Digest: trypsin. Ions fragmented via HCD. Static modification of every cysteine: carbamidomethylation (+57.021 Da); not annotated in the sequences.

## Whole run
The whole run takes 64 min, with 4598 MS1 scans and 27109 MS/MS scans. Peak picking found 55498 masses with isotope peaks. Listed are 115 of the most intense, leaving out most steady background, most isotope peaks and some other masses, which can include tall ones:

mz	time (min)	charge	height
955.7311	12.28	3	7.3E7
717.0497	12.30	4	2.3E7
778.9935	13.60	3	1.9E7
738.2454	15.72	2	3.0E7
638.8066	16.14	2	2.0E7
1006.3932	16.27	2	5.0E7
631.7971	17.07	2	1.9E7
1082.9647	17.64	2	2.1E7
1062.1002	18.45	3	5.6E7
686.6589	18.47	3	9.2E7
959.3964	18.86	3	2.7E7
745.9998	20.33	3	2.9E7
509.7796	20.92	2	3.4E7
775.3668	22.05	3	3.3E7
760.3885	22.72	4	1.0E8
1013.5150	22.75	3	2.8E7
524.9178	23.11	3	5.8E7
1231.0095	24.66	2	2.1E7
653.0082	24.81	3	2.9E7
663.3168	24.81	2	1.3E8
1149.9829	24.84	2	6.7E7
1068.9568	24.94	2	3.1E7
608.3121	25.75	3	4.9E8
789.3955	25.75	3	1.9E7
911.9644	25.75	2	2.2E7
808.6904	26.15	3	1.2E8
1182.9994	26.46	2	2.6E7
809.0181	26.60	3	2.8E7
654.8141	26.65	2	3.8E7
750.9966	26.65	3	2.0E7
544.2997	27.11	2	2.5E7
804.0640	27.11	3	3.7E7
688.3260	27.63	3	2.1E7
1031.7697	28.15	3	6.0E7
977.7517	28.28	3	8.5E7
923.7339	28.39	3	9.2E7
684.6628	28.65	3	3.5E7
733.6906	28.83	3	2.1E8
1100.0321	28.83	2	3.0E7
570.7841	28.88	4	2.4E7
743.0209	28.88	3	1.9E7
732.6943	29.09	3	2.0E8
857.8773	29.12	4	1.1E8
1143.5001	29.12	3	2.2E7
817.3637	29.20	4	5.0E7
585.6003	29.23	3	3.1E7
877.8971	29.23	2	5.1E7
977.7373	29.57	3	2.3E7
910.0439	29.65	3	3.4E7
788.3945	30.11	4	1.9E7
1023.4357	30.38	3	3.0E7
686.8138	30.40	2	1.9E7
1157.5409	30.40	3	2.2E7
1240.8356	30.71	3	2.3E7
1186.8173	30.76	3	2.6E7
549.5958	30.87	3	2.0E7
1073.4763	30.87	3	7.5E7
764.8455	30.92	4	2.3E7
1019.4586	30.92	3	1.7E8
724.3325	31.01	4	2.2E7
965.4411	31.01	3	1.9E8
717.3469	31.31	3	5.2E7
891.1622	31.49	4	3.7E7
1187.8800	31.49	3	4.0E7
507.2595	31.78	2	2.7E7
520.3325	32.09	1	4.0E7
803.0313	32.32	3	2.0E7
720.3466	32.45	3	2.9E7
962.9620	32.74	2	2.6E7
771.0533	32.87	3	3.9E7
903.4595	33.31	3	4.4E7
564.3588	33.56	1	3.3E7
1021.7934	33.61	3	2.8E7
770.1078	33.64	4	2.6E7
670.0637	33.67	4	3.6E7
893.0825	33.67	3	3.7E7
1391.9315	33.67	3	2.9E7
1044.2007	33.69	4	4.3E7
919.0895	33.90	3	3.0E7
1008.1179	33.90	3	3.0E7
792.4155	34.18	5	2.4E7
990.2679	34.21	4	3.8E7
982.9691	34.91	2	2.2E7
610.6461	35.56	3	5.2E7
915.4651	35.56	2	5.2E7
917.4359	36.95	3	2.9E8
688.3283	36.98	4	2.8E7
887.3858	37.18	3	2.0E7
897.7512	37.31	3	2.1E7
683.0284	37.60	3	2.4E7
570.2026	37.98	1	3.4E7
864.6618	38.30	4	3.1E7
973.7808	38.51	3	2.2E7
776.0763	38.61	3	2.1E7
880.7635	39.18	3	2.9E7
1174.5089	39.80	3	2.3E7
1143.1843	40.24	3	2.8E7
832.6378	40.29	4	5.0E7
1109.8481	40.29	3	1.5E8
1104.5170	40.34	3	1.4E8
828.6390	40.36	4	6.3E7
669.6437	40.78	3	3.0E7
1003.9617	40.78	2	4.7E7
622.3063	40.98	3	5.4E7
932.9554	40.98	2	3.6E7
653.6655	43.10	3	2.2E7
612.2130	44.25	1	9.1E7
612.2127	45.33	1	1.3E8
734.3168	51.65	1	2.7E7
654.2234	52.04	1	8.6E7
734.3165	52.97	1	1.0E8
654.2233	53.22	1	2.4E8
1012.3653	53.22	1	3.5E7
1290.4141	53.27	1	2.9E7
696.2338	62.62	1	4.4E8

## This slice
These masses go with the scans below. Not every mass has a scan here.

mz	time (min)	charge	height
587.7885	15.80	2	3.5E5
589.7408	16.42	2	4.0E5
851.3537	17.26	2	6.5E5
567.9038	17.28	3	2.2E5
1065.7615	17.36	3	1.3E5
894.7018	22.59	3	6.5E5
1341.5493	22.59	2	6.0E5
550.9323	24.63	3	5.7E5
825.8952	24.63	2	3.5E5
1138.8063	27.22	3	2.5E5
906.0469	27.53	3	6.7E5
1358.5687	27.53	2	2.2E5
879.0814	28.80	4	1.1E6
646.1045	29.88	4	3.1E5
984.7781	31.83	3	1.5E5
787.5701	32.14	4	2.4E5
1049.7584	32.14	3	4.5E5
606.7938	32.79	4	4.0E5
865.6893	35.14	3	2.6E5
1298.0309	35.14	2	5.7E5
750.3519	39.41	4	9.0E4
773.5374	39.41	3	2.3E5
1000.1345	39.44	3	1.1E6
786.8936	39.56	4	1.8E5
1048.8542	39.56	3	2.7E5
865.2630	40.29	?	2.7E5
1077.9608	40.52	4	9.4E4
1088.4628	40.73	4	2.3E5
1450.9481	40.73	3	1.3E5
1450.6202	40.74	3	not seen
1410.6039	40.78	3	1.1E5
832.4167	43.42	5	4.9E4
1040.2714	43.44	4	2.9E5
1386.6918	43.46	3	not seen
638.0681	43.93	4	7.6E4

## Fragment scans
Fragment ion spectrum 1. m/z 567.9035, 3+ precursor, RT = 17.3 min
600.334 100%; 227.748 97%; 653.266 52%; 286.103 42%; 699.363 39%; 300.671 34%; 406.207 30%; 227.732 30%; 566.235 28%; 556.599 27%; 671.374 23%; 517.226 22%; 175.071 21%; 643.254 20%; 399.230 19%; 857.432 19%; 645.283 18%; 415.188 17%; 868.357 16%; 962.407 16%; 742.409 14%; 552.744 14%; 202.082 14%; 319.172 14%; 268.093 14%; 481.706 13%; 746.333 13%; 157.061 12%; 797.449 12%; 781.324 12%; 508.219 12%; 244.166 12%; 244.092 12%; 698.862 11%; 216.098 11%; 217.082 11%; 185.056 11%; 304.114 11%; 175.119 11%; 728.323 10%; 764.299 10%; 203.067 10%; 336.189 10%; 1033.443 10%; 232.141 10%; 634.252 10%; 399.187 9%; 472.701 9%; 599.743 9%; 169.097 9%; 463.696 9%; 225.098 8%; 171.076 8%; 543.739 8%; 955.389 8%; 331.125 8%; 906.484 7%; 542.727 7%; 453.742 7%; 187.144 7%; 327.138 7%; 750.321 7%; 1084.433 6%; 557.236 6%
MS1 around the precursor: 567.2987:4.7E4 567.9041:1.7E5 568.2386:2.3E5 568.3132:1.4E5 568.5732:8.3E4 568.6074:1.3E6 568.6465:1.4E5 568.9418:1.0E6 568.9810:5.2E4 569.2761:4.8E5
Possible peptides:
#1 DSTISNESSQSCSSGR	high, 99%
Ion assignments:
175.119,y1
232.141,y2
319.172,y3
406.207,y4
566.235,y5
653.266,y6
327.138,y6(2+)
781.324,y7
868.357,y8
955.389,y9
1084.433,y10
599.743,y11(2+)
643.254,y12(2+)
750.321,y14(2+)
203.067,b2
304.114,b3
764.299,y7-NH3
634.252,y12-H2O(2+)
185.056,b2-H2O
286.103,b3-H2O
399.187,b4-H2O
175.071,a2
331.125,internal SNE
Probable co-eluting peptide: KEGDGSATTDAAPATSPK/3 at m/z 568.61, with y2 244.166, y6 600.334, b7 645.283, y7 671.374, y8 742.409, b8 746.333, y9 857.432, b10 962.407, b11 1033.443

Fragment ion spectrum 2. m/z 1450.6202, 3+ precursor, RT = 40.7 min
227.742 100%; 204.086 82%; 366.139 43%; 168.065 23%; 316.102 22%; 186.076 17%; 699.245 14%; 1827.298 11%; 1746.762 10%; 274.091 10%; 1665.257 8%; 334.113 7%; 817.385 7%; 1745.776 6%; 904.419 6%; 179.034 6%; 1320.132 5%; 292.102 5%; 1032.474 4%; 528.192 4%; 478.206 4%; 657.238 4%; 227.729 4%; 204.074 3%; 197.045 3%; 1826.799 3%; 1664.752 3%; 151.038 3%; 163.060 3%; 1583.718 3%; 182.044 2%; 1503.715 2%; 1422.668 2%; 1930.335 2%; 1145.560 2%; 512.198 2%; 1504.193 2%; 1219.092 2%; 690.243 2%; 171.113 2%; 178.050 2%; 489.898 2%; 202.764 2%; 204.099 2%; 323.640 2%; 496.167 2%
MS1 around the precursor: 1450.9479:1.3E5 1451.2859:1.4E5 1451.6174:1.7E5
Possible peptides:
#1 SLGEVNFTATAEALQSPELCGNK plus an N-glycan near 1914 Da; its composition is open	fairly high, 90%
Ion assignments:
478.206,y4
817.385,y7
904.419,y8
1032.474,y9
1145.560,y10
168.065,oxonium HexNAc-2H2O
186.076,oxonium HexNAc-H2O
204.086,oxonium HexNAc
274.091,oxonium NeuAc-H2O
292.102,oxonium NeuAc
366.139,oxonium HexHexNAc
528.192,oxonium Hex2HexNAc
657.238,oxonium HexHexNAcNeuAc
1320.132,Y1(2+)
1583.718,Y4(2+)
1664.752,Y5(2+)
171.113,internal LG
1665.257,Y5(2+) M+1

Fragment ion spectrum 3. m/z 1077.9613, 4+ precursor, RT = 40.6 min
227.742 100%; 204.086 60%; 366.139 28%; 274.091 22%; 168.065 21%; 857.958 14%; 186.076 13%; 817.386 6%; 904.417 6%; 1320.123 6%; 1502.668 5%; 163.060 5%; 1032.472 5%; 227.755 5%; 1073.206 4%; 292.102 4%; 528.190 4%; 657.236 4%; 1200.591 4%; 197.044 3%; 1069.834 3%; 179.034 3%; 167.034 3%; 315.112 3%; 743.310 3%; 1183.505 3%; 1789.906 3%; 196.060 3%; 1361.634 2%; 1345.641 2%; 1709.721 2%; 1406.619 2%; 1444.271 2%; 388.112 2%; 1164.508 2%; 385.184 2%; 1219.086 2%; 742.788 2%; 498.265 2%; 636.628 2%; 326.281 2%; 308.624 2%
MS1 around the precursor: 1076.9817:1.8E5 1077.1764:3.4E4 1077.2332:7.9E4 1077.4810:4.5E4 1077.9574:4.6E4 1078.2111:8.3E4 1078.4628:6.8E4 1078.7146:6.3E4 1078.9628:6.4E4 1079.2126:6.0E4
Possible peptides: unknown

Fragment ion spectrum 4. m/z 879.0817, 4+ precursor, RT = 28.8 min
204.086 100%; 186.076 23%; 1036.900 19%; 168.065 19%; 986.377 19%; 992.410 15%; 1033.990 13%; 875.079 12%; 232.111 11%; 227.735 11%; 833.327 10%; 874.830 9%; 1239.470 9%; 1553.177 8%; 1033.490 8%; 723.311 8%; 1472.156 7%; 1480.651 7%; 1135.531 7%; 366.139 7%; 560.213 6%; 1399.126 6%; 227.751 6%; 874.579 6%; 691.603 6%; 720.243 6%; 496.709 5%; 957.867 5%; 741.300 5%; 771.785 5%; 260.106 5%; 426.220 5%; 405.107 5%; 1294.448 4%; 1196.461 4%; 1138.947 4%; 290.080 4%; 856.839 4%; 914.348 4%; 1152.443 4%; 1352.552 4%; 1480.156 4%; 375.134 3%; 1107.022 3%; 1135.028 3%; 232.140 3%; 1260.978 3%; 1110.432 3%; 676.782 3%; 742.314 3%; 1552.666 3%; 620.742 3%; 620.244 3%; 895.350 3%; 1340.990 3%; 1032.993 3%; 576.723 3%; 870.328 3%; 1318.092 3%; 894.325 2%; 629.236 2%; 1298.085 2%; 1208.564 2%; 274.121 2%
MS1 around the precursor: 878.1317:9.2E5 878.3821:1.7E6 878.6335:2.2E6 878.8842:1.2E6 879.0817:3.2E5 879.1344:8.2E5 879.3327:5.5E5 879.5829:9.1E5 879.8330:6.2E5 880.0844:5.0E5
Possible peptides:
#1 CVDGQCICEDGFTGSDCAELSCPGDCHGHGR	high, 99%
Ion assignments:
232.140,y2
426.220,y4
723.311,y6
895.350,y8
992.410,y9
496.709,y9(2+)
1152.443,y10
576.723,y10(2+)
1239.470,y11
620.244,y11(2+)
1352.552,y12
676.782,y12(2+)
741.300,y13(2+)
856.839,y15(2+)
914.348,y16(2+)
957.867,y17(2+)
986.377,y18(2+)
1036.900,y19(2+)
691.603,y19(3+)
1110.432,y20(2+)
1138.947,y21(2+)
1196.461,y22(2+)
1260.978,y23(2+)
1340.990,y24(2+)
894.325,y24(3+)
260.106,b2
375.134,b3
560.213,b5
720.243,b6
833.327,b7
1294.448,b11
232.111,a2
874.579,precursor-H2O(4+)
874.830,precursor-NH3(4+)
274.121,internal CI
290.080,internal CE
405.107,internal CED
620.742,y11(2+) M+1
875.079,precursor-NH3(4+) M+1

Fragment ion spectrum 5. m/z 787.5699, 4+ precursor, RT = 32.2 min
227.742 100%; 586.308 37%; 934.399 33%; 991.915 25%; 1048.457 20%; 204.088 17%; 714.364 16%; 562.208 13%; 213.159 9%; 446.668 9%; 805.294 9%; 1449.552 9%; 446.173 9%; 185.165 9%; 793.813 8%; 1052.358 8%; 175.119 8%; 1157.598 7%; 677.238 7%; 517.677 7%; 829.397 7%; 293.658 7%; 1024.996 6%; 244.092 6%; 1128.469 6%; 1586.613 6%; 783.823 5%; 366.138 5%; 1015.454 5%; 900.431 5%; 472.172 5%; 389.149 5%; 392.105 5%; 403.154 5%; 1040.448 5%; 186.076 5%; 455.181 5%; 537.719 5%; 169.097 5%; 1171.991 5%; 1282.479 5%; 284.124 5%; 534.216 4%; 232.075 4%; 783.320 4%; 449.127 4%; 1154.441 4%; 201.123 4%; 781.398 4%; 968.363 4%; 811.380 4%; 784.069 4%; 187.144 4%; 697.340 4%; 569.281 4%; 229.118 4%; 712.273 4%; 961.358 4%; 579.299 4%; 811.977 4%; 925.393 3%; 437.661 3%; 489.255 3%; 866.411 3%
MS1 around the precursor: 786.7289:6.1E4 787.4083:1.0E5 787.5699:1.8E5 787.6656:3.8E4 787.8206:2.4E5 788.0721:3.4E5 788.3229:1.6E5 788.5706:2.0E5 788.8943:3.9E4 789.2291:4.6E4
Possible peptides:
#1 CACGLDQSCIDPALHCNCDADQPQWR	high, 99%
Ion assignments:
175.119,y1
489.255,y3
586.308,y4
293.658,y4(2+)
714.364,y5
829.397,y6
900.431,y7
1015.454,y8
1449.552,y11
1586.613,y12
793.813,y12(2+)
934.399,y15(2+)
991.915,y16(2+)
1048.457,y17(2+)
1128.469,y18(2+)
1171.991,y19(2+)
232.075,b2
392.105,b3
449.127,b4
562.208,b5
677.238,b6
805.294,b7
1052.358,b9
569.281,y4-NH3
697.340,y5-NH3
811.380,y6-H2O
925.393,y15-H2O(2+)
534.216,a5
783.320,precursor-NH3(4+)
169.097,internal PA
201.123,internal LD-CO
229.118,internal LD
244.092,internal DQ
284.124,internal DPA
389.149,internal CID
446.173,internal CGLD

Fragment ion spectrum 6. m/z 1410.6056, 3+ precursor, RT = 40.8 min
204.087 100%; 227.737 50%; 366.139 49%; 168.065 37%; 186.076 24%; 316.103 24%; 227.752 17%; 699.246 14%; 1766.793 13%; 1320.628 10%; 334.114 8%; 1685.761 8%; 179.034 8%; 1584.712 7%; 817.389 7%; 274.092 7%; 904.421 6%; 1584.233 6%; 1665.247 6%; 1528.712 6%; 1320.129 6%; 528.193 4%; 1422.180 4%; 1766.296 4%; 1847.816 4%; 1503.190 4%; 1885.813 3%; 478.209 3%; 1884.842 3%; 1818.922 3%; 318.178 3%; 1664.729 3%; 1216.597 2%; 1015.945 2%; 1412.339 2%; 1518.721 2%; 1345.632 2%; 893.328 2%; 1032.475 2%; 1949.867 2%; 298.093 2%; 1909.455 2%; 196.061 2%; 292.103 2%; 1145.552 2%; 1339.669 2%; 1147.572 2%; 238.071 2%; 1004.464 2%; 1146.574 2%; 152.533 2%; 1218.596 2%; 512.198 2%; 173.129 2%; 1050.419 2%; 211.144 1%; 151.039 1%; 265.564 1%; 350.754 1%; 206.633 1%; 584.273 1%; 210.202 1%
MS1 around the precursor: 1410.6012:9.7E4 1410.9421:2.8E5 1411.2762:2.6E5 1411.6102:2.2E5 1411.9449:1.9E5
Possible peptides:
#1 SLGEVNFTATAEALQSPELCGNK with an N-glycan of about 1794 Da, composition not settled	fairly high, 90%
Ion assignments:
318.178,y3
478.209,y4
817.389,y7
904.421,y8
1032.475,y9
1145.552,y10
1216.597,y11
1345.632,y12
173.129,a2
168.065,oxonium HexNAc-2H2O
186.076,oxonium HexNAc-H2O
204.087,oxonium HexNAc
366.139,oxonium HexHexNAc
512.198,oxonium HexHexNAcFuc
528.193,oxonium Hex2HexNAc
1218.596,Y0(2+)
1320.129,Y1(2+)
1664.729,Y5(2+)
1320.628,Y1(2+) M+1

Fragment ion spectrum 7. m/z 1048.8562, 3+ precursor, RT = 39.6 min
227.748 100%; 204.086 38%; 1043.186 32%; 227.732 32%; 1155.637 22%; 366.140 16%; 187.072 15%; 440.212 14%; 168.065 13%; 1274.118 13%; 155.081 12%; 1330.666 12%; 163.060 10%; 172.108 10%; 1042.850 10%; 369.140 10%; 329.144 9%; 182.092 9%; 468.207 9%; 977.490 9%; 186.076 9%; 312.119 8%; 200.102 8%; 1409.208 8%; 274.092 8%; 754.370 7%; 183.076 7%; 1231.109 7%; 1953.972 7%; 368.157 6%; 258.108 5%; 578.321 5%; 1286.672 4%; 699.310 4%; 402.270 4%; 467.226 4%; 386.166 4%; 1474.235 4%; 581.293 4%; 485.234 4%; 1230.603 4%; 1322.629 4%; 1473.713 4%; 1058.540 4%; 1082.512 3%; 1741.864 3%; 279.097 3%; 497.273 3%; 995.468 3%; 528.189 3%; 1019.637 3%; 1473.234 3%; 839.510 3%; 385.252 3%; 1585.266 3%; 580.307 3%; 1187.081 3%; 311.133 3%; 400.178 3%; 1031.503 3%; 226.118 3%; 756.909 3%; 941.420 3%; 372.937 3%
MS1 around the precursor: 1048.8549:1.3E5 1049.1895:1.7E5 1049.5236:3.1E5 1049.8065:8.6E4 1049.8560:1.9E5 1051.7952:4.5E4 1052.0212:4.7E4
Possible peptides:
#1 QAEGVLSSQEYVLSHTEMPGTLQAADAAIK	fairly high, 90%
Ion assignments:
402.270,y4
1155.637,y12
578.321,y12(2+)
1286.672,y13
1058.540,y20(2+)
1187.081,y22(2+)
1230.603,y23(2+)
1274.118,y24(2+)
1330.666,y25(2+)
1473.234,y28(2+)
200.102,b2
329.144,b3
386.166,b4
485.234,b5
995.468,b18(2+)
182.092,b2-H2O
183.076,b2-NH3
311.133,b3-H2O
312.119,b3-NH3
368.157,b4-H2O
369.140,b4-NH3
467.226,b5-H2O
468.207,b5-NH3
580.307,b6-H2O
581.293,b6-NH3
754.370,b8-H2O
1473.713,b14-H2O
172.108,a2
1042.850,precursor-H2O(3+)
1043.186,precursor-NH3(3+)
258.108,internal AEG
497.273,internal PGTLQ
1231.109,y23(2+) M+1

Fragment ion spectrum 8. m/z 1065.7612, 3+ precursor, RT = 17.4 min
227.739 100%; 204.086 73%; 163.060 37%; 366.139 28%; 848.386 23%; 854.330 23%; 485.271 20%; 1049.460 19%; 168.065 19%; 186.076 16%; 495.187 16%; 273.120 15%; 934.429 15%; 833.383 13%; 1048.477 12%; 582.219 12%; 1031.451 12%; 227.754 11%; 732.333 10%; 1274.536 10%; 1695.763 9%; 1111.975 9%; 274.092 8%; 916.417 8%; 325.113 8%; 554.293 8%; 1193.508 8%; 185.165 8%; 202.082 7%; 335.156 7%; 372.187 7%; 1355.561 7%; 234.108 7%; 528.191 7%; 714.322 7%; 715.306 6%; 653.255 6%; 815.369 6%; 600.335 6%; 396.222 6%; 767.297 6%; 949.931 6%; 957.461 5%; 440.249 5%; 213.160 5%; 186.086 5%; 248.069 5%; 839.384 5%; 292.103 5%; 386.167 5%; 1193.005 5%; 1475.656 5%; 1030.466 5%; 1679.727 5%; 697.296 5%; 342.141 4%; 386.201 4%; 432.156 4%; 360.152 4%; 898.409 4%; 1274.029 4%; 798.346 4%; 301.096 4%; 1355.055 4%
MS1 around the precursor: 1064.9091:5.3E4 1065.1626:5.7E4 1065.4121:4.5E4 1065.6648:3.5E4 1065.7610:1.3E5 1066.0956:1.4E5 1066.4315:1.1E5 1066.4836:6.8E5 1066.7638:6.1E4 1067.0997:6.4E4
Possible peptides: unassigned

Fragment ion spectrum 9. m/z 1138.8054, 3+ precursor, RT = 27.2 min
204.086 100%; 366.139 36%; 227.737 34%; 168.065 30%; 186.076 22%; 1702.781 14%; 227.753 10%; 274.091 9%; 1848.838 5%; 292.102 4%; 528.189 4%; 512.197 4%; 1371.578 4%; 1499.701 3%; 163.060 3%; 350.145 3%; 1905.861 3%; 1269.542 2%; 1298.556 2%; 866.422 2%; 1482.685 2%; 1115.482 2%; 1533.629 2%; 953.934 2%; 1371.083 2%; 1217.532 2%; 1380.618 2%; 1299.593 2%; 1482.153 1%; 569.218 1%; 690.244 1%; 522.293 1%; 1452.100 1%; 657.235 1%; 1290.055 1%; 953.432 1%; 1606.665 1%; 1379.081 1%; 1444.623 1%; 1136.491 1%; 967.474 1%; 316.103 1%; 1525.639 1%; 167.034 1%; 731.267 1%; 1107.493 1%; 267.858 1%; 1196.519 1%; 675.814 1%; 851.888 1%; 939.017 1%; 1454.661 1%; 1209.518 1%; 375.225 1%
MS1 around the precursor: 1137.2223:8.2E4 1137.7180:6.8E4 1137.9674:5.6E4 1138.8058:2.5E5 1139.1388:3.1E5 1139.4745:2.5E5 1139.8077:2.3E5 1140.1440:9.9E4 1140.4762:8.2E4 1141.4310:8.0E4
Possible peptides:
#1 SISNMTSQEFVEK plus an N-glycan near 1915 Da; its composition is open	fairly high, 90%
Ion assignments:
375.225,y3
522.293,y4
866.422,y7
967.474,y8
1299.593,y11
168.065,oxonium HexNAc-2H2O
186.076,oxonium HexNAc-H2O
204.086,oxonium HexNAc
366.139,oxonium HexHexNAc
512.197,oxonium HexHexNAcFuc
528.189,oxonium Hex2HexNAc
953.432,Y2(2+)
1115.482,Y4(2+)
1196.519,Y5(2+)
1499.701,Y0
1702.781,Y1
1848.838,Y1+Fuc
1905.861,Y2
953.934,Y2(2+) M+1

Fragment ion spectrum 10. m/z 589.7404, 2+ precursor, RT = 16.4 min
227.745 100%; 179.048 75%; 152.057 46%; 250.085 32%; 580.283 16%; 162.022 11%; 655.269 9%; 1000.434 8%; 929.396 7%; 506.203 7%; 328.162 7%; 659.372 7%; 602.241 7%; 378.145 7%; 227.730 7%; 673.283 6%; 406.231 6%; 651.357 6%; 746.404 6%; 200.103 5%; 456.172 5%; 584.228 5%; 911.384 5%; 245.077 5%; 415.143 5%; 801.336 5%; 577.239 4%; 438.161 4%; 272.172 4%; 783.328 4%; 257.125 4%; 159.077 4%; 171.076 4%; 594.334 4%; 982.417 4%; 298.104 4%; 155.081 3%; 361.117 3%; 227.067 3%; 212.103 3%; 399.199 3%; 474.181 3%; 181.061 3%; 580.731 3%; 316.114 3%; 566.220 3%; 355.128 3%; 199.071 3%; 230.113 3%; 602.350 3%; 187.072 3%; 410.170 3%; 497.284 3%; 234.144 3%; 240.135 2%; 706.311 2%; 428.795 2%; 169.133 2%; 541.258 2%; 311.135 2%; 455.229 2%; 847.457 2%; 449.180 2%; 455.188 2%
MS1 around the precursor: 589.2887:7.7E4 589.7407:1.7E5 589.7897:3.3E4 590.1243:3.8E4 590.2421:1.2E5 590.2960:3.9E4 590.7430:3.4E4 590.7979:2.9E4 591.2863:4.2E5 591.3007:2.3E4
Possible peptides:
#1 EDAGTQAGAQAC	high, 99%
Ion assignments:
179.048,y1
250.085,y2
378.145,y3
449.180,y4
506.203,y5
577.239,y6
245.077,b2
316.114,b3
474.181,b5
602.241,b6
673.283,b7
801.336,b9
929.396,b10
1000.434,b11
361.117,y3-NH3
227.067,b2-H2O
298.104,b3-H2O
355.128,b4-H2O
456.172,b5-H2O
584.228,b6-H2O
655.269,b7-H2O
783.328,b9-H2O
911.384,b10-H2O
982.417,b11-H2O
580.731,precursor-H2O(2+)
159.077,internal GT
187.072,internal DA
200.103,internal QA
212.103,internal TQ-H2O
230.113,internal TQ
257.125,internal QAG
328.162,internal QAGA

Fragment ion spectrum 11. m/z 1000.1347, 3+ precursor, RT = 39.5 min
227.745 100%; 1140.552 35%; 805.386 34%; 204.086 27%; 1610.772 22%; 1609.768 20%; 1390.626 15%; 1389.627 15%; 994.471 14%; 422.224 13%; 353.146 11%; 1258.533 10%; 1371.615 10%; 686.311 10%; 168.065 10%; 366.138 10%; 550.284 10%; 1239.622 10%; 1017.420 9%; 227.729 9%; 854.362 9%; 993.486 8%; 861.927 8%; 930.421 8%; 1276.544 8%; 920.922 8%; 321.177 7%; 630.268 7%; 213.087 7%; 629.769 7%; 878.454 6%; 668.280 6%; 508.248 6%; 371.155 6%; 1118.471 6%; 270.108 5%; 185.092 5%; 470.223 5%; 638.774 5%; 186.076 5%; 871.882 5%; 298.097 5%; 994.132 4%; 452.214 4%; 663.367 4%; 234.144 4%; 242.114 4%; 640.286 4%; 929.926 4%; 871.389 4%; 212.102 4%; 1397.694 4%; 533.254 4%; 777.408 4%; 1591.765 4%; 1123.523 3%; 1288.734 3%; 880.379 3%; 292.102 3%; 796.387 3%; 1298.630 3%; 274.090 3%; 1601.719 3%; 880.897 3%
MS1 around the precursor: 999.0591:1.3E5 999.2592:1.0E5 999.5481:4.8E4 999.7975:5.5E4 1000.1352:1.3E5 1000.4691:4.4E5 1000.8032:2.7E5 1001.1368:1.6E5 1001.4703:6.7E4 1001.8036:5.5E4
Possible peptides:
#1 GDVVHCWYTGTLPDGTVFDTNIQTSSK	high, 99%
Ion assignments:
234.144,y2
321.177,y3
422.224,y4
550.284,y5
663.367,y6
777.408,y7
878.454,y8
993.486,y9
1140.552,y10
1239.622,y11
1397.694,y13
1609.768,y15
805.386,y15(2+)
861.927,y16(2+)
508.248,b5
668.280,b6
854.362,b7
1017.420,b8
1118.471,b9
1276.544,b11
638.774,b11(2+)
1389.627,b12
1601.719,b14
880.379,b16(2+)
929.926,b17(2+)
533.254,y5-NH3
1123.523,y10-NH3
1591.765,y15-H2O
796.387,y15-H2O(2+)
1258.533,b11-H2O
629.769,b11-H2O(2+)
1371.615,b12-H2O
686.311,b12-H2O(2+)
871.389,b16-H2O(2+)
920.922,b17-H2O(2+)
640.286,a6
994.132,precursor-H2O(3+)
994.471,precursor-NH3(3+)
185.092,internal PD-CO
213.087,internal PD
270.108,internal PDG
298.097,internal HC
371.155,internal PDGT
470.223,internal PDGTV
630.268,b11-H2O(2+) M+1
871.882,b16-H2O(2+) M+1
930.421,b17(2+) M+1
1390.626,b12 M+1
1610.772,y15 M+1

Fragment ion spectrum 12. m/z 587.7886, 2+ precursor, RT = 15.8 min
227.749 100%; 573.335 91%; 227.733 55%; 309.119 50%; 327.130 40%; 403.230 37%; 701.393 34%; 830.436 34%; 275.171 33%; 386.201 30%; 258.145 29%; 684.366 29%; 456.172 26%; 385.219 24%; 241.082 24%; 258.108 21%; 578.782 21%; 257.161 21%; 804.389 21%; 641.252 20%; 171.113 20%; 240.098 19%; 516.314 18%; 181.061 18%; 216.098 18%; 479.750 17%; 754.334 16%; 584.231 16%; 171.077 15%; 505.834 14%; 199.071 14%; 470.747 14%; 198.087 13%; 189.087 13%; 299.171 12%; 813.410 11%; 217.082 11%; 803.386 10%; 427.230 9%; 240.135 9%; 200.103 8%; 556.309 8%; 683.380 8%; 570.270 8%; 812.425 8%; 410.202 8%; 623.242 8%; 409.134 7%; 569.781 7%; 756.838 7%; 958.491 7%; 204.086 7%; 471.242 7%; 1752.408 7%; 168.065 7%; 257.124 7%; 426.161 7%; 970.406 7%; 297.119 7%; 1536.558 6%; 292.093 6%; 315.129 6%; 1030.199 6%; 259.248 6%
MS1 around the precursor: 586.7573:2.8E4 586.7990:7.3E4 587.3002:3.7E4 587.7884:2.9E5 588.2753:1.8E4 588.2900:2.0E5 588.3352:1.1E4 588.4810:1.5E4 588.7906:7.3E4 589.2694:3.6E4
Possible peptides:
#1 ESQEQGLQQK	high, 99%
Ion assignments:
275.171,y2
403.230,y3
516.314,y4
573.335,y5
701.393,y6
830.436,y7
958.491,y8
479.750,y8(2+)
217.082,b2
257.161,y2-H2O
258.145,y2-NH3
385.219,y3-H2O
386.201,y3-NH3
556.309,y5-NH3
684.366,y6-NH3
812.425,y7-H2O
813.410,y7-NH3
470.747,y8-H2O(2+)
471.242,y8-NH3(2+)
199.071,b2-H2O
327.130,b3-H2O
456.172,b4-H2O
584.231,b5-H2O
641.252,b6-H2O
754.334,b7-H2O
189.087,a2
578.782,precursor-H2O(2+)
171.113,internal GL
198.087,internal SQ-H2O
216.098,internal SQ
240.098,internal QE-H2O
257.124,internal QQ
258.108,internal QE
297.119,internal EQG-H2O
299.171,internal QGL
315.129,internal EQG
427.230,internal QGLQ

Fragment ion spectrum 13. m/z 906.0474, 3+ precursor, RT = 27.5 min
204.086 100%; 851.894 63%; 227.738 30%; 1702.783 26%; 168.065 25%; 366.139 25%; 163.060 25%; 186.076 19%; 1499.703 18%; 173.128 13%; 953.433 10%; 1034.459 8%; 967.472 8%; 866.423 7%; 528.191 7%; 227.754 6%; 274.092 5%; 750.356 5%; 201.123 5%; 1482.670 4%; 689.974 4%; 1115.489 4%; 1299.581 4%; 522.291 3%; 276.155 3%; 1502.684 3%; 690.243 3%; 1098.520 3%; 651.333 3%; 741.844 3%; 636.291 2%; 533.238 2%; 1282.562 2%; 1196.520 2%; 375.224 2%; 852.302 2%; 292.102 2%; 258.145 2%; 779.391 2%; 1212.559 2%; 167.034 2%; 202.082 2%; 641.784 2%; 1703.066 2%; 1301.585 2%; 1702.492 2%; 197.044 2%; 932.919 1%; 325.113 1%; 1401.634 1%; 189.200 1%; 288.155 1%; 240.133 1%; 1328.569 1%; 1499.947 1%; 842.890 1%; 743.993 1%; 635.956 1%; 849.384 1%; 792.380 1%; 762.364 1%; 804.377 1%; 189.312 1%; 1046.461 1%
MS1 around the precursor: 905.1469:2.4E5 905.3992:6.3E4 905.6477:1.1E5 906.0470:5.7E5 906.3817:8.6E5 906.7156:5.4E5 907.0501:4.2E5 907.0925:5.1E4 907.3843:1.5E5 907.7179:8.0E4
Possible peptides:
#1 SISNMTSQEFVEK with an N-glycan of about 1216 Da, composition not settled	fairly high, 90%
Ion assignments:
276.155,y2
375.224,y3
522.291,y4
651.333,y5
779.391,y6
866.423,y7
967.472,y8
1098.520,y9
1212.559,y10
1299.581,y11
201.123,b2
288.155,b3
533.238,b5
849.384,b8
258.145,y2-H2O
762.364,y6-NH3
1282.562,y11-NH3
641.784,y11-NH3(2+)
173.128,a2
168.065,oxonium HexNAc-2H2O
186.076,oxonium HexNAc-H2O
204.086,oxonium HexNAc
366.139,oxonium HexHexNAc
528.191,oxonium Hex2HexNAc
635.956,Y2(3+)
689.974,Y3(3+)
743.993,Y4(3+)
750.356,Y0(2+)
851.894,Y1(2+)
953.433,Y2(2+)
1034.459,Y3(2+)
1115.489,Y4(2+)
1196.520,Y5(2+)
1499.703,Y0
1702.783,Y1
202.082,internal SN
636.291,Y2(3+) M+1

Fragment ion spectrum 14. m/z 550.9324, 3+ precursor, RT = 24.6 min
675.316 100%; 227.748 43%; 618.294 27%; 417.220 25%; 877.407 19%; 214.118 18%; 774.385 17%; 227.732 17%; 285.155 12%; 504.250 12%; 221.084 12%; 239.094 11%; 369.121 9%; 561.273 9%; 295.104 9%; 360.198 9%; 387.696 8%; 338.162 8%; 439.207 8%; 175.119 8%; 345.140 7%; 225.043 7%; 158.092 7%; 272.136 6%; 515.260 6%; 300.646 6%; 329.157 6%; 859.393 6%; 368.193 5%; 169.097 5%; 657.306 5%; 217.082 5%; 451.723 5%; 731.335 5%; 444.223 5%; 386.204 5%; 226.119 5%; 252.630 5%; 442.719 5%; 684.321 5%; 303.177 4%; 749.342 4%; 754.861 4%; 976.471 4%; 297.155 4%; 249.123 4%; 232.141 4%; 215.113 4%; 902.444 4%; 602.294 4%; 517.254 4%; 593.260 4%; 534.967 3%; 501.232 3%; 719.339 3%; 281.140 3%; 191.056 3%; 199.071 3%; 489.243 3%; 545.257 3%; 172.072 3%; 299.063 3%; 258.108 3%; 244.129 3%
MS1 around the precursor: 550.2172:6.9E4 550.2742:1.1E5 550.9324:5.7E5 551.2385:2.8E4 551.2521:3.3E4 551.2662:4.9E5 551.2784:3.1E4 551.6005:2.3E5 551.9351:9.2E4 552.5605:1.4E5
Possible peptides:
#1 AAAATFSEQVGGGSGGAGR	high, 99%
Ion assignments:
175.119,y1
232.141,y2
303.177,y3
360.198,y4
417.220,y5
504.250,y6
252.630,y6(2+)
561.273,y7
281.140,y7(2+)
618.294,y8
675.316,y9
338.162,y9(2+)
774.385,y10
387.696,y10(2+)
902.444,y11
451.723,y11(2+)
719.339,y16(2+)
754.861,y17(2+)
214.118,b3
285.155,b4
386.204,b5
749.342,b8
877.407,b9
976.471,b10
158.092,y1-NH3
215.113,y2-NH3
272.136,y7-H2O(2+)
300.646,y8-H2O(2+)
657.306,y9-H2O
329.157,y9-H2O(2+)
442.719,y11-H2O(2+)
368.193,b5-H2O
515.260,b6-H2O
602.294,b7-H2O
731.335,b8-H2O
859.393,b9-H2O
545.257,precursor-NH3(3+)
172.072,internal GGG
199.071,internal SE-H2O
217.082,internal SE
226.119,internal AAT-H2O
244.129,internal AAT
249.123,internal TF
258.108,internal EQ
345.140,internal SEQ

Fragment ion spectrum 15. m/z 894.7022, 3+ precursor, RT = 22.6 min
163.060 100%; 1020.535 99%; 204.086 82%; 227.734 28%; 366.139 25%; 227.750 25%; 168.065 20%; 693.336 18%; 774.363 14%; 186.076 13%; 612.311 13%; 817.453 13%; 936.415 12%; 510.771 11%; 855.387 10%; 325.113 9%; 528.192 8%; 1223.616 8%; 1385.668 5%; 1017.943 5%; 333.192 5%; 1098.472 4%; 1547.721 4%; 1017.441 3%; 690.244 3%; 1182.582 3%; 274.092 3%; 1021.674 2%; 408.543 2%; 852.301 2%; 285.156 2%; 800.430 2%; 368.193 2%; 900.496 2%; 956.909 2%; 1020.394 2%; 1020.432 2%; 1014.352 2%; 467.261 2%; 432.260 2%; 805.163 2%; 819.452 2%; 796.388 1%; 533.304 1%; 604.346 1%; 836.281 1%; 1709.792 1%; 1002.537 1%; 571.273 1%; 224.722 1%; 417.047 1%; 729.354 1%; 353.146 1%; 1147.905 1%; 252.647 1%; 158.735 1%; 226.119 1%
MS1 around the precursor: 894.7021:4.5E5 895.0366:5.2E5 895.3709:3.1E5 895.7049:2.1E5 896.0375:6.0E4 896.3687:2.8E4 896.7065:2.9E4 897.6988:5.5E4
Possible peptides:
#1 VN[Glycan:HexNAc2Hex9]ATVWK	fairly high, 90%
Ion assignments:
333.192,y2
432.260,y3
533.304,y4
604.346,y5
285.156,b3
368.193,b4-H2O
467.261,b5-H2O
168.065,oxonium HexNAc-2H2O
186.076,oxonium HexNAc-H2O
204.086,oxonium HexNAc
366.139,oxonium HexHexNAc
408.543,Y2(3+)
510.771,Y1(2+)
528.192,oxonium Hex2HexNAc
612.311,Y2(2+)
693.336,Y3(2+)
774.363,Y4(2+)
817.453,Y0
855.387,Y5(2+)
1020.535,Y1
1223.616,Y2
1385.668,Y3
1547.721,Y4

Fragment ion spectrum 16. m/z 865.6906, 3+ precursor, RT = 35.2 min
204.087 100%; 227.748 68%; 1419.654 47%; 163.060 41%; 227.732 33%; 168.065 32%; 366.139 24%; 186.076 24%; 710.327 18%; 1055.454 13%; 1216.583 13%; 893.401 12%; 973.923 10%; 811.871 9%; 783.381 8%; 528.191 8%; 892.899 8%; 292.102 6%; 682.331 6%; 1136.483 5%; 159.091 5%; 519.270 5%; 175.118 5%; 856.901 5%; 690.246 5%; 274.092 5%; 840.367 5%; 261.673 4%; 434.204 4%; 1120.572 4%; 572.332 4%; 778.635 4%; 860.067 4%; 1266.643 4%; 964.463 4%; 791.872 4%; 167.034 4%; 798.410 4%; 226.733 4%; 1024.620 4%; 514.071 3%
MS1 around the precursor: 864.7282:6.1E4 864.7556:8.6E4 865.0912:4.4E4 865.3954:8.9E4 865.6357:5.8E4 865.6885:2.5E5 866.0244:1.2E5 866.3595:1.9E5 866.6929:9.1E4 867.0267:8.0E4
Possible peptides:
#1 GYNVTYWWK carrying about 1378 Da of N-glycan of unsettled composition	fairly high, 90%
Ion assignments:
519.270,y3
682.331,y4
783.381,y5
434.204,b4
168.065,oxonium HexNAc-2H2O
186.076,oxonium HexNAc-H2O
204.087,oxonium HexNAc
366.139,oxonium HexHexNAc
528.191,oxonium Hex2HexNAc
710.327,Y1(2+)
811.871,Y2(2+)
892.899,Y3(2+)
973.923,Y4(2+)
1216.583,Y0
1419.654,Y1
159.091,immonium W
893.401,Y3(2+) M+1

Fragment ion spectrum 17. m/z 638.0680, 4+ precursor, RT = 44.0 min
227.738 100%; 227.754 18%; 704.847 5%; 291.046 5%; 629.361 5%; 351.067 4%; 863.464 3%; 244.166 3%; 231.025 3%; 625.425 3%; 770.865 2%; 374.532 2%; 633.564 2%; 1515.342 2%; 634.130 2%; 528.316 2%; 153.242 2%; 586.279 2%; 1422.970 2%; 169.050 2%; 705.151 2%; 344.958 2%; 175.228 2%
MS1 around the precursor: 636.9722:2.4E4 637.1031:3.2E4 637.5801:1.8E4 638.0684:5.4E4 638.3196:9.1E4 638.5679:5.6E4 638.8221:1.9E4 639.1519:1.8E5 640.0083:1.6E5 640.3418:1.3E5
Possible peptides:
#1 TPGTWSHITEQIGMFSFTGLNPK	low, 60%
Ion assignments:
244.166,y2
528.316,y5
629.361,y6
863.464,y8
704.847,b13(2+)
633.564,precursor-H2O(4+)

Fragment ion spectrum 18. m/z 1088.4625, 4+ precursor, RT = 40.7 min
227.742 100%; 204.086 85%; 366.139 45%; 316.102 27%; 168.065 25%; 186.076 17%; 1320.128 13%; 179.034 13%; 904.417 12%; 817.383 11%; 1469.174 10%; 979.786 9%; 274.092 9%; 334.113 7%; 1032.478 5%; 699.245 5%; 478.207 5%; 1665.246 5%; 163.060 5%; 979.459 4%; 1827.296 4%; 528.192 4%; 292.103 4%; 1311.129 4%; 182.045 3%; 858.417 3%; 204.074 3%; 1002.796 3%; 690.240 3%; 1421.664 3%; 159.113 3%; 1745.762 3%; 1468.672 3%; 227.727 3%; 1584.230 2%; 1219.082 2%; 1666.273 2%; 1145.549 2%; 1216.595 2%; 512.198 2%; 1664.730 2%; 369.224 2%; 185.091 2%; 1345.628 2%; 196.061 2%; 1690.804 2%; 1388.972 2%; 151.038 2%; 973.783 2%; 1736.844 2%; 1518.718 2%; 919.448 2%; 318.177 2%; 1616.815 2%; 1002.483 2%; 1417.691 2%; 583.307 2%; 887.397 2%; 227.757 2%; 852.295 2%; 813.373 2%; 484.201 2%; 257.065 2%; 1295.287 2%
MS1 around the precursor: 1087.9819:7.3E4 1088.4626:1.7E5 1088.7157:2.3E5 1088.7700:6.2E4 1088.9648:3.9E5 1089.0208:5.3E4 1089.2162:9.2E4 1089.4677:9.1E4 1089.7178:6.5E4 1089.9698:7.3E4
Possible peptides:
#1 SLGEVNFTATAEALQSPELCGNK carrying about 1915 Da of N-glycan of unsettled composition	fairly high, 90%
Ion assignments:
318.177,y3
478.207,y4
817.383,y7
904.417,y8
1032.478,y9
1145.549,y10
1216.595,y11
1345.628,y12
919.448,b9
887.397,y8-NH3
1002.483,b10-H2O
168.065,oxonium HexNAc-2H2O
186.076,oxonium HexNAc-H2O
204.086,oxonium HexNAc
366.139,oxonium HexHexNAc
512.198,oxonium HexHexNAcFuc
528.192,oxonium Hex2HexNAc
1320.128,Y1(2+)
1421.664,Y2(2+)
1664.730,Y5(2+)
185.091,internal SP

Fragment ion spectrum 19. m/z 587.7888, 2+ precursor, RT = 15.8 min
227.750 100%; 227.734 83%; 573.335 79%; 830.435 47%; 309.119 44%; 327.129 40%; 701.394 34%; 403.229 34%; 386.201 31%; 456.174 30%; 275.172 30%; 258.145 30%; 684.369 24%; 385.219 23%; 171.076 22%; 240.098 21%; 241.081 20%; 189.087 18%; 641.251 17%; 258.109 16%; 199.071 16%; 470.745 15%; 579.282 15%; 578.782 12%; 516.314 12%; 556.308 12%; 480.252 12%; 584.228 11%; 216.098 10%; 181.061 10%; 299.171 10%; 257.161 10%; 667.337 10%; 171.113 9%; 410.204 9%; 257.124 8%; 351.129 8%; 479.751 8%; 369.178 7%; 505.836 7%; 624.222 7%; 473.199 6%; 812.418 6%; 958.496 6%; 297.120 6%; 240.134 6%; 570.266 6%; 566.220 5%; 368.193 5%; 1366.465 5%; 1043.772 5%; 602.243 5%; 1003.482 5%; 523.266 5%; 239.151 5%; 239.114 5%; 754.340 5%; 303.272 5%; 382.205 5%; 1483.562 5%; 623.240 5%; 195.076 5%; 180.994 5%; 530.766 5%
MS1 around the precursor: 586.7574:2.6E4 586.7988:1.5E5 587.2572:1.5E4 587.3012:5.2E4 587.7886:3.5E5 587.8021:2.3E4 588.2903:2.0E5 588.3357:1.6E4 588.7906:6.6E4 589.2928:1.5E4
Same precursor as scan 12 and at about the same time. Shared peaks include that scan's y2, y3, y4, y5, y6, y7, y8 and y8(2+).
Possible peptides:
#1 ESQEQGLQQK	high, 99%
Ion assignments:
275.172,y2
403.229,y3
516.314,y4
573.335,y5
701.394,y6
830.435,y7
958.496,y8
479.751,y8(2+)
523.266,y9(2+)
602.243,b5
257.161,y2-H2O
258.145,y2-NH3
385.219,y3-H2O
386.201,y3-NH3
556.308,y5-NH3
684.369,y6-NH3
470.745,y8-H2O(2+)
199.071,b2-H2O
327.129,b3-H2O
456.174,b4-H2O
584.228,b5-H2O
641.251,b6-H2O
754.340,b7-H2O
189.087,a2
578.782,precursor-H2O(2+)
171.113,internal GL
216.098,internal SQ
240.098,internal QE-H2O
257.124,internal QQ
258.109,internal QE
299.171,internal QGL
473.199,internal SQEQ
579.282,precursor-H2O(2+) M+1

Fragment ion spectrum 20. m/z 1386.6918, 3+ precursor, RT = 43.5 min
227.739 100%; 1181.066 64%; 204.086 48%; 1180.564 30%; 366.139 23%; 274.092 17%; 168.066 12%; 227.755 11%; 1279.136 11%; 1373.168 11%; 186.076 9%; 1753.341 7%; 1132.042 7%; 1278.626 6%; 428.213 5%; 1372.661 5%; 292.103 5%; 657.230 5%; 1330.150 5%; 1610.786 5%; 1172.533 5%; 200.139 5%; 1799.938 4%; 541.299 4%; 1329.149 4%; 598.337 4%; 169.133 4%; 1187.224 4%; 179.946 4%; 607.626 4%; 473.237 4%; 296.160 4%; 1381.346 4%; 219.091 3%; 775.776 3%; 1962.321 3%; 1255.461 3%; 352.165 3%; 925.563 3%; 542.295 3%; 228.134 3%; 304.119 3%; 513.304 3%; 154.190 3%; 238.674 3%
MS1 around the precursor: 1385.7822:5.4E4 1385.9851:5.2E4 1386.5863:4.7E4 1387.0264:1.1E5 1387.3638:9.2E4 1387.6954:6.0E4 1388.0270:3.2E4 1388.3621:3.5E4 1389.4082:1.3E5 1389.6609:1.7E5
Possible peptides:
#1 EALNIIGDISTSTVSTPVPPPVDDTWLQNTSSHSPTPQR	low, 60%
Ion assignments:
598.337,y5
1132.042,y20(2+)
1180.564,y21(2+)
1278.626,y23(2+)
1329.149,y24(2+)
1372.661,y25(2+)
428.213,b4
541.299,b5
296.160,b3-H2O
513.304,a5
1181.066,y21(2+) M+1
1279.136,y23(2+) M+1
1373.168,y25(2+) M+1

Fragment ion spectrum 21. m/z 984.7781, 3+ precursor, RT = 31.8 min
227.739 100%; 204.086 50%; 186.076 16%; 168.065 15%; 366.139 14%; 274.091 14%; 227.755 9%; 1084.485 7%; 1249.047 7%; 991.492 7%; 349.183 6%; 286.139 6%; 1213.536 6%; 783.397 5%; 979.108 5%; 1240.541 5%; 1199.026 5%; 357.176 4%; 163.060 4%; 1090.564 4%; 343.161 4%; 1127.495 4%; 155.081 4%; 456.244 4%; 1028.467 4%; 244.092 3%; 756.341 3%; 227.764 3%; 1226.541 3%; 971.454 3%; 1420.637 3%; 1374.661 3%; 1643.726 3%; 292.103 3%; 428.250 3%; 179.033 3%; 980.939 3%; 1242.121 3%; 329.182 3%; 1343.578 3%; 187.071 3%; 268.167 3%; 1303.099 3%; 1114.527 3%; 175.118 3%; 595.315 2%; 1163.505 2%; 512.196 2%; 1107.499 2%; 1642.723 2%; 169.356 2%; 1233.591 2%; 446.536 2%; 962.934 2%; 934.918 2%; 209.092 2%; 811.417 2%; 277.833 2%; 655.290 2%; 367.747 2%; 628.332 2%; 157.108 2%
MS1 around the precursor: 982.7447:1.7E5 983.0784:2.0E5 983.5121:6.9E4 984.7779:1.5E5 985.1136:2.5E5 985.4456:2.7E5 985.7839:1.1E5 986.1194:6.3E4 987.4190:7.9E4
Possible peptides:
#1 IGDAVTAASWNHSSNVEEGEDSTFVSSR	fairly high, 90%
Ion assignments:
175.118,y1
349.183,y3
595.315,y5
783.397,y7
1084.485,y10
1213.536,y11
1642.723,y15
1127.495,y20(2+)
1249.047,y23(2+)
286.139,b3
357.176,b4
456.244,b5
628.332,b7
756.341,b15(2+)
934.918,b18(2+)
157.108,y1-H2O
1240.541,y23-NH3(2+)
329.182,a4
428.250,a5
979.108,precursor-NH3(3+)
1643.726,y15 M+1

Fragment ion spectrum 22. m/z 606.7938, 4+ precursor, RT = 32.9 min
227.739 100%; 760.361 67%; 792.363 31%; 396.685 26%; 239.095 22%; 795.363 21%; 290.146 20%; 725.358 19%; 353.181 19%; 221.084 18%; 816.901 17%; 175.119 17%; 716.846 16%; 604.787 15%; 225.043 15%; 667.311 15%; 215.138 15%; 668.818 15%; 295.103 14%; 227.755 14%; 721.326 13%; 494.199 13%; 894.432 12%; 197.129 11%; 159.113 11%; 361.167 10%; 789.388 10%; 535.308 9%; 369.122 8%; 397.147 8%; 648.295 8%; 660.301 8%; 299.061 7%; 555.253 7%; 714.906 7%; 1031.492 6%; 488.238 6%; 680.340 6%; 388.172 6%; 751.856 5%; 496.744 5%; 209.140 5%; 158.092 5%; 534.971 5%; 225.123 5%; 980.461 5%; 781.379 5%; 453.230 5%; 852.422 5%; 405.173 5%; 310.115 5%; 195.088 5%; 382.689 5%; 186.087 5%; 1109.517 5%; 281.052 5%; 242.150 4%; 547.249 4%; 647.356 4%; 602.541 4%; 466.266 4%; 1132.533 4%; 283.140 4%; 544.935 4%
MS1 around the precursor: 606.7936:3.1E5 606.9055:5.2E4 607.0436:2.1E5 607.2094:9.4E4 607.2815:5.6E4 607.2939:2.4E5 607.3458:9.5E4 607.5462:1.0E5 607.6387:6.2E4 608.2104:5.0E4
Possible peptides:
#1 GHDSPINAISVNSTHVFTAADDR	high, 99%
Ion assignments:
175.119,y1
290.146,y2
405.173,y3
547.249,y5
648.295,y6
795.363,y7
894.432,y8
1031.492,y9
1132.533,y10
667.311,y12(2+)
716.846,y13(2+)
760.361,y14(2+)
816.901,y15(2+)
544.935,y15(3+)
852.422,y16(2+)
195.088,b2
310.115,b3
397.147,b4
494.199,b5
721.326,b7
361.167,b7(2+)
792.363,b8
396.685,b8(2+)
453.230,b9(2+)
496.744,b10(2+)
158.092,y1-NH3
388.172,b8-NH3(2+)
602.541,precursor-NH3(4+)
186.087,internal NA

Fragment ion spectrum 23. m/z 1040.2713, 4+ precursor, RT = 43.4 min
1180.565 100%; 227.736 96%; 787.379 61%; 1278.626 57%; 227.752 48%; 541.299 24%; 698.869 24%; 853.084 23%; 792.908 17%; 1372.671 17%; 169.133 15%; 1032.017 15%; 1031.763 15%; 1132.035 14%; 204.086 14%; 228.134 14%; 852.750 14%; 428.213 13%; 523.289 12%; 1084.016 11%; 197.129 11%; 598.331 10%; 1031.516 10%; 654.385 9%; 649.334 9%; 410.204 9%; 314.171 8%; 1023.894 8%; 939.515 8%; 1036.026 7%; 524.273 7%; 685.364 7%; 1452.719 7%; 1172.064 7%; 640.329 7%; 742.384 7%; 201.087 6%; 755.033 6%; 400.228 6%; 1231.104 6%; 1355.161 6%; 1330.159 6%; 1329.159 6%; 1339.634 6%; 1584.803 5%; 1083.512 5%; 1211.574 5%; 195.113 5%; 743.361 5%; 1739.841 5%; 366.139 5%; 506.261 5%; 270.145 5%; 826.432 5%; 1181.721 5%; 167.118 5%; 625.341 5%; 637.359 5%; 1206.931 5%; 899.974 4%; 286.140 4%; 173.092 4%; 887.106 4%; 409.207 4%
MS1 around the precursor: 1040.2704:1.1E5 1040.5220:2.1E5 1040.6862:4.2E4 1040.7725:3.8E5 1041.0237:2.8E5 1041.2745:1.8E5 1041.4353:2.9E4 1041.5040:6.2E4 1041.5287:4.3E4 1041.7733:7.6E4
Possible peptides:
#1 EALNIIGDISTSTVSTPVPPPVDDTWLQNTSSHSPTPQR	high, 99%
Ion assignments:
400.228,y3
598.331,y5
685.364,y6
1211.574,y11
1339.634,y12
1452.719,y13
1739.841,y15
1083.512,y19(2+)
1132.035,y20(2+)
755.033,y20(3+)
1180.565,y21(2+)
787.379,y21(3+)
1278.626,y23(2+)
852.750,y23(3+)
1329.159,y24(2+)
1372.671,y25(2+)
201.087,b2
314.171,b3
428.213,b4
541.299,b5
654.385,b6
826.432,b8
939.515,b9
1172.064,y21-NH3(2+)
410.204,b4-H2O
523.289,b5-H2O
524.273,b5-NH3
637.359,b6-NH3
1584.803,b16-H2O
173.092,a2
1036.026,precursor-NH3(4+)
167.118,internal PP-CO
169.133,internal PV-CO
195.113,internal PP
197.129,internal PV
228.134,internal LN
286.140,internal IGD
409.207,internal PPVD
506.261,internal PPPVD
853.084,y23(3+) M+1
1084.016,y19(2+) M+1

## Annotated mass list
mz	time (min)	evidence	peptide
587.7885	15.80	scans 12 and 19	ESQEQGLQQK
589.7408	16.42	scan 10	EDAGTQAGAQAC
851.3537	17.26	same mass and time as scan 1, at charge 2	DSTISNESSQSCSSGR
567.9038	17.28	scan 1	DSTISNESSQSCSSGR
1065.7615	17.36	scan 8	unassigned
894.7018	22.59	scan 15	VN[Glycan:HexNAc2Hex9]ATVWK
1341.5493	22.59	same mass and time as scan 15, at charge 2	VN[Glycan:HexNAc2Hex9]ATVWK
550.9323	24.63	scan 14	AAAATFSEQVGGGSGGAGR
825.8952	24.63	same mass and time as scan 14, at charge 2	AAAATFSEQVGGGSGGAGR
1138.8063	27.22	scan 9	SISNMTSQEFVEK with an N-glycan of about 1915 Da, composition not settled
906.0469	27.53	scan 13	SISNMTSQEFVEK with an N-glycan of about 1216 Da, composition not settled
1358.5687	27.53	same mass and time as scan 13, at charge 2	SISNMTSQEFVEK with an N-glycan of about 1216 Da, composition not settled
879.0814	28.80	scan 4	CVDGQCICEDGFTGSDCAELSCPGDCHGHGR
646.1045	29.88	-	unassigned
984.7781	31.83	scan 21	IGDAVTAASWNHSSNVEEGEDSTFVSSR
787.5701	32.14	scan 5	CACGLDQSCIDPALHCNCDADQPQWR
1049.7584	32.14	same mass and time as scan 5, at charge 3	CACGLDQSCIDPALHCNCDADQPQWR
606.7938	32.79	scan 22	GHDSPINAISVNSTHVFTAADDR
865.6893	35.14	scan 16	GYNVTYWWK with an N-glycan of about 1378 Da, composition not settled
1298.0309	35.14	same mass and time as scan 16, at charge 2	GYNVTYWWK plus an N-glycan near 1378 Da; its composition is open
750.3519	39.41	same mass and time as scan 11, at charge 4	GDVVHCWYTGTLPDGTVFDTNIQTSSK
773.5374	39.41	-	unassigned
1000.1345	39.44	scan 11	GDVVHCWYTGTLPDGTVFDTNIQTSSK
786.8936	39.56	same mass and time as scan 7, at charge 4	QAEGVLSSQEYVLSHTEMPGTLQAADAAIK
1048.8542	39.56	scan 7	QAEGVLSSQEYVLSHTEMPGTLQAADAAIK
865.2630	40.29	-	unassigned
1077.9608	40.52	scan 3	unassigned
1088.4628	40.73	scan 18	SLGEVNFTATAEALQSPELCGNK carrying about 1915 Da of N-glycan of unsettled composition
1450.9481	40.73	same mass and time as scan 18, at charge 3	SLGEVNFTATAEALQSPELCGNK, glycosylated (about 1915 Da of glycan, composition uncertain)
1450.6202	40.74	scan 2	SLGEVNFTATAEALQSPELCGNK with an N-glycan of about 1914 Da, composition not settled
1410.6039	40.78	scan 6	SLGEVNFTATAEALQSPELCGNK plus an N-glycan near 1794 Da; its composition is open
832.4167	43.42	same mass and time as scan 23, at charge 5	EALNIIGDISTSTVSTPVPPPVDDTWLQNTSSHSPTPQR
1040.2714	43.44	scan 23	EALNIIGDISTSTVSTPVPPPVDDTWLQNTSSHSPTPQR
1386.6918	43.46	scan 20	EALNIIGDISTSTVSTPVPPPVDDTWLQNTSSHSPTPQR (uncertain)
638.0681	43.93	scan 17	TPGTWSHITEQIGMFSFTGLNPK (uncertain)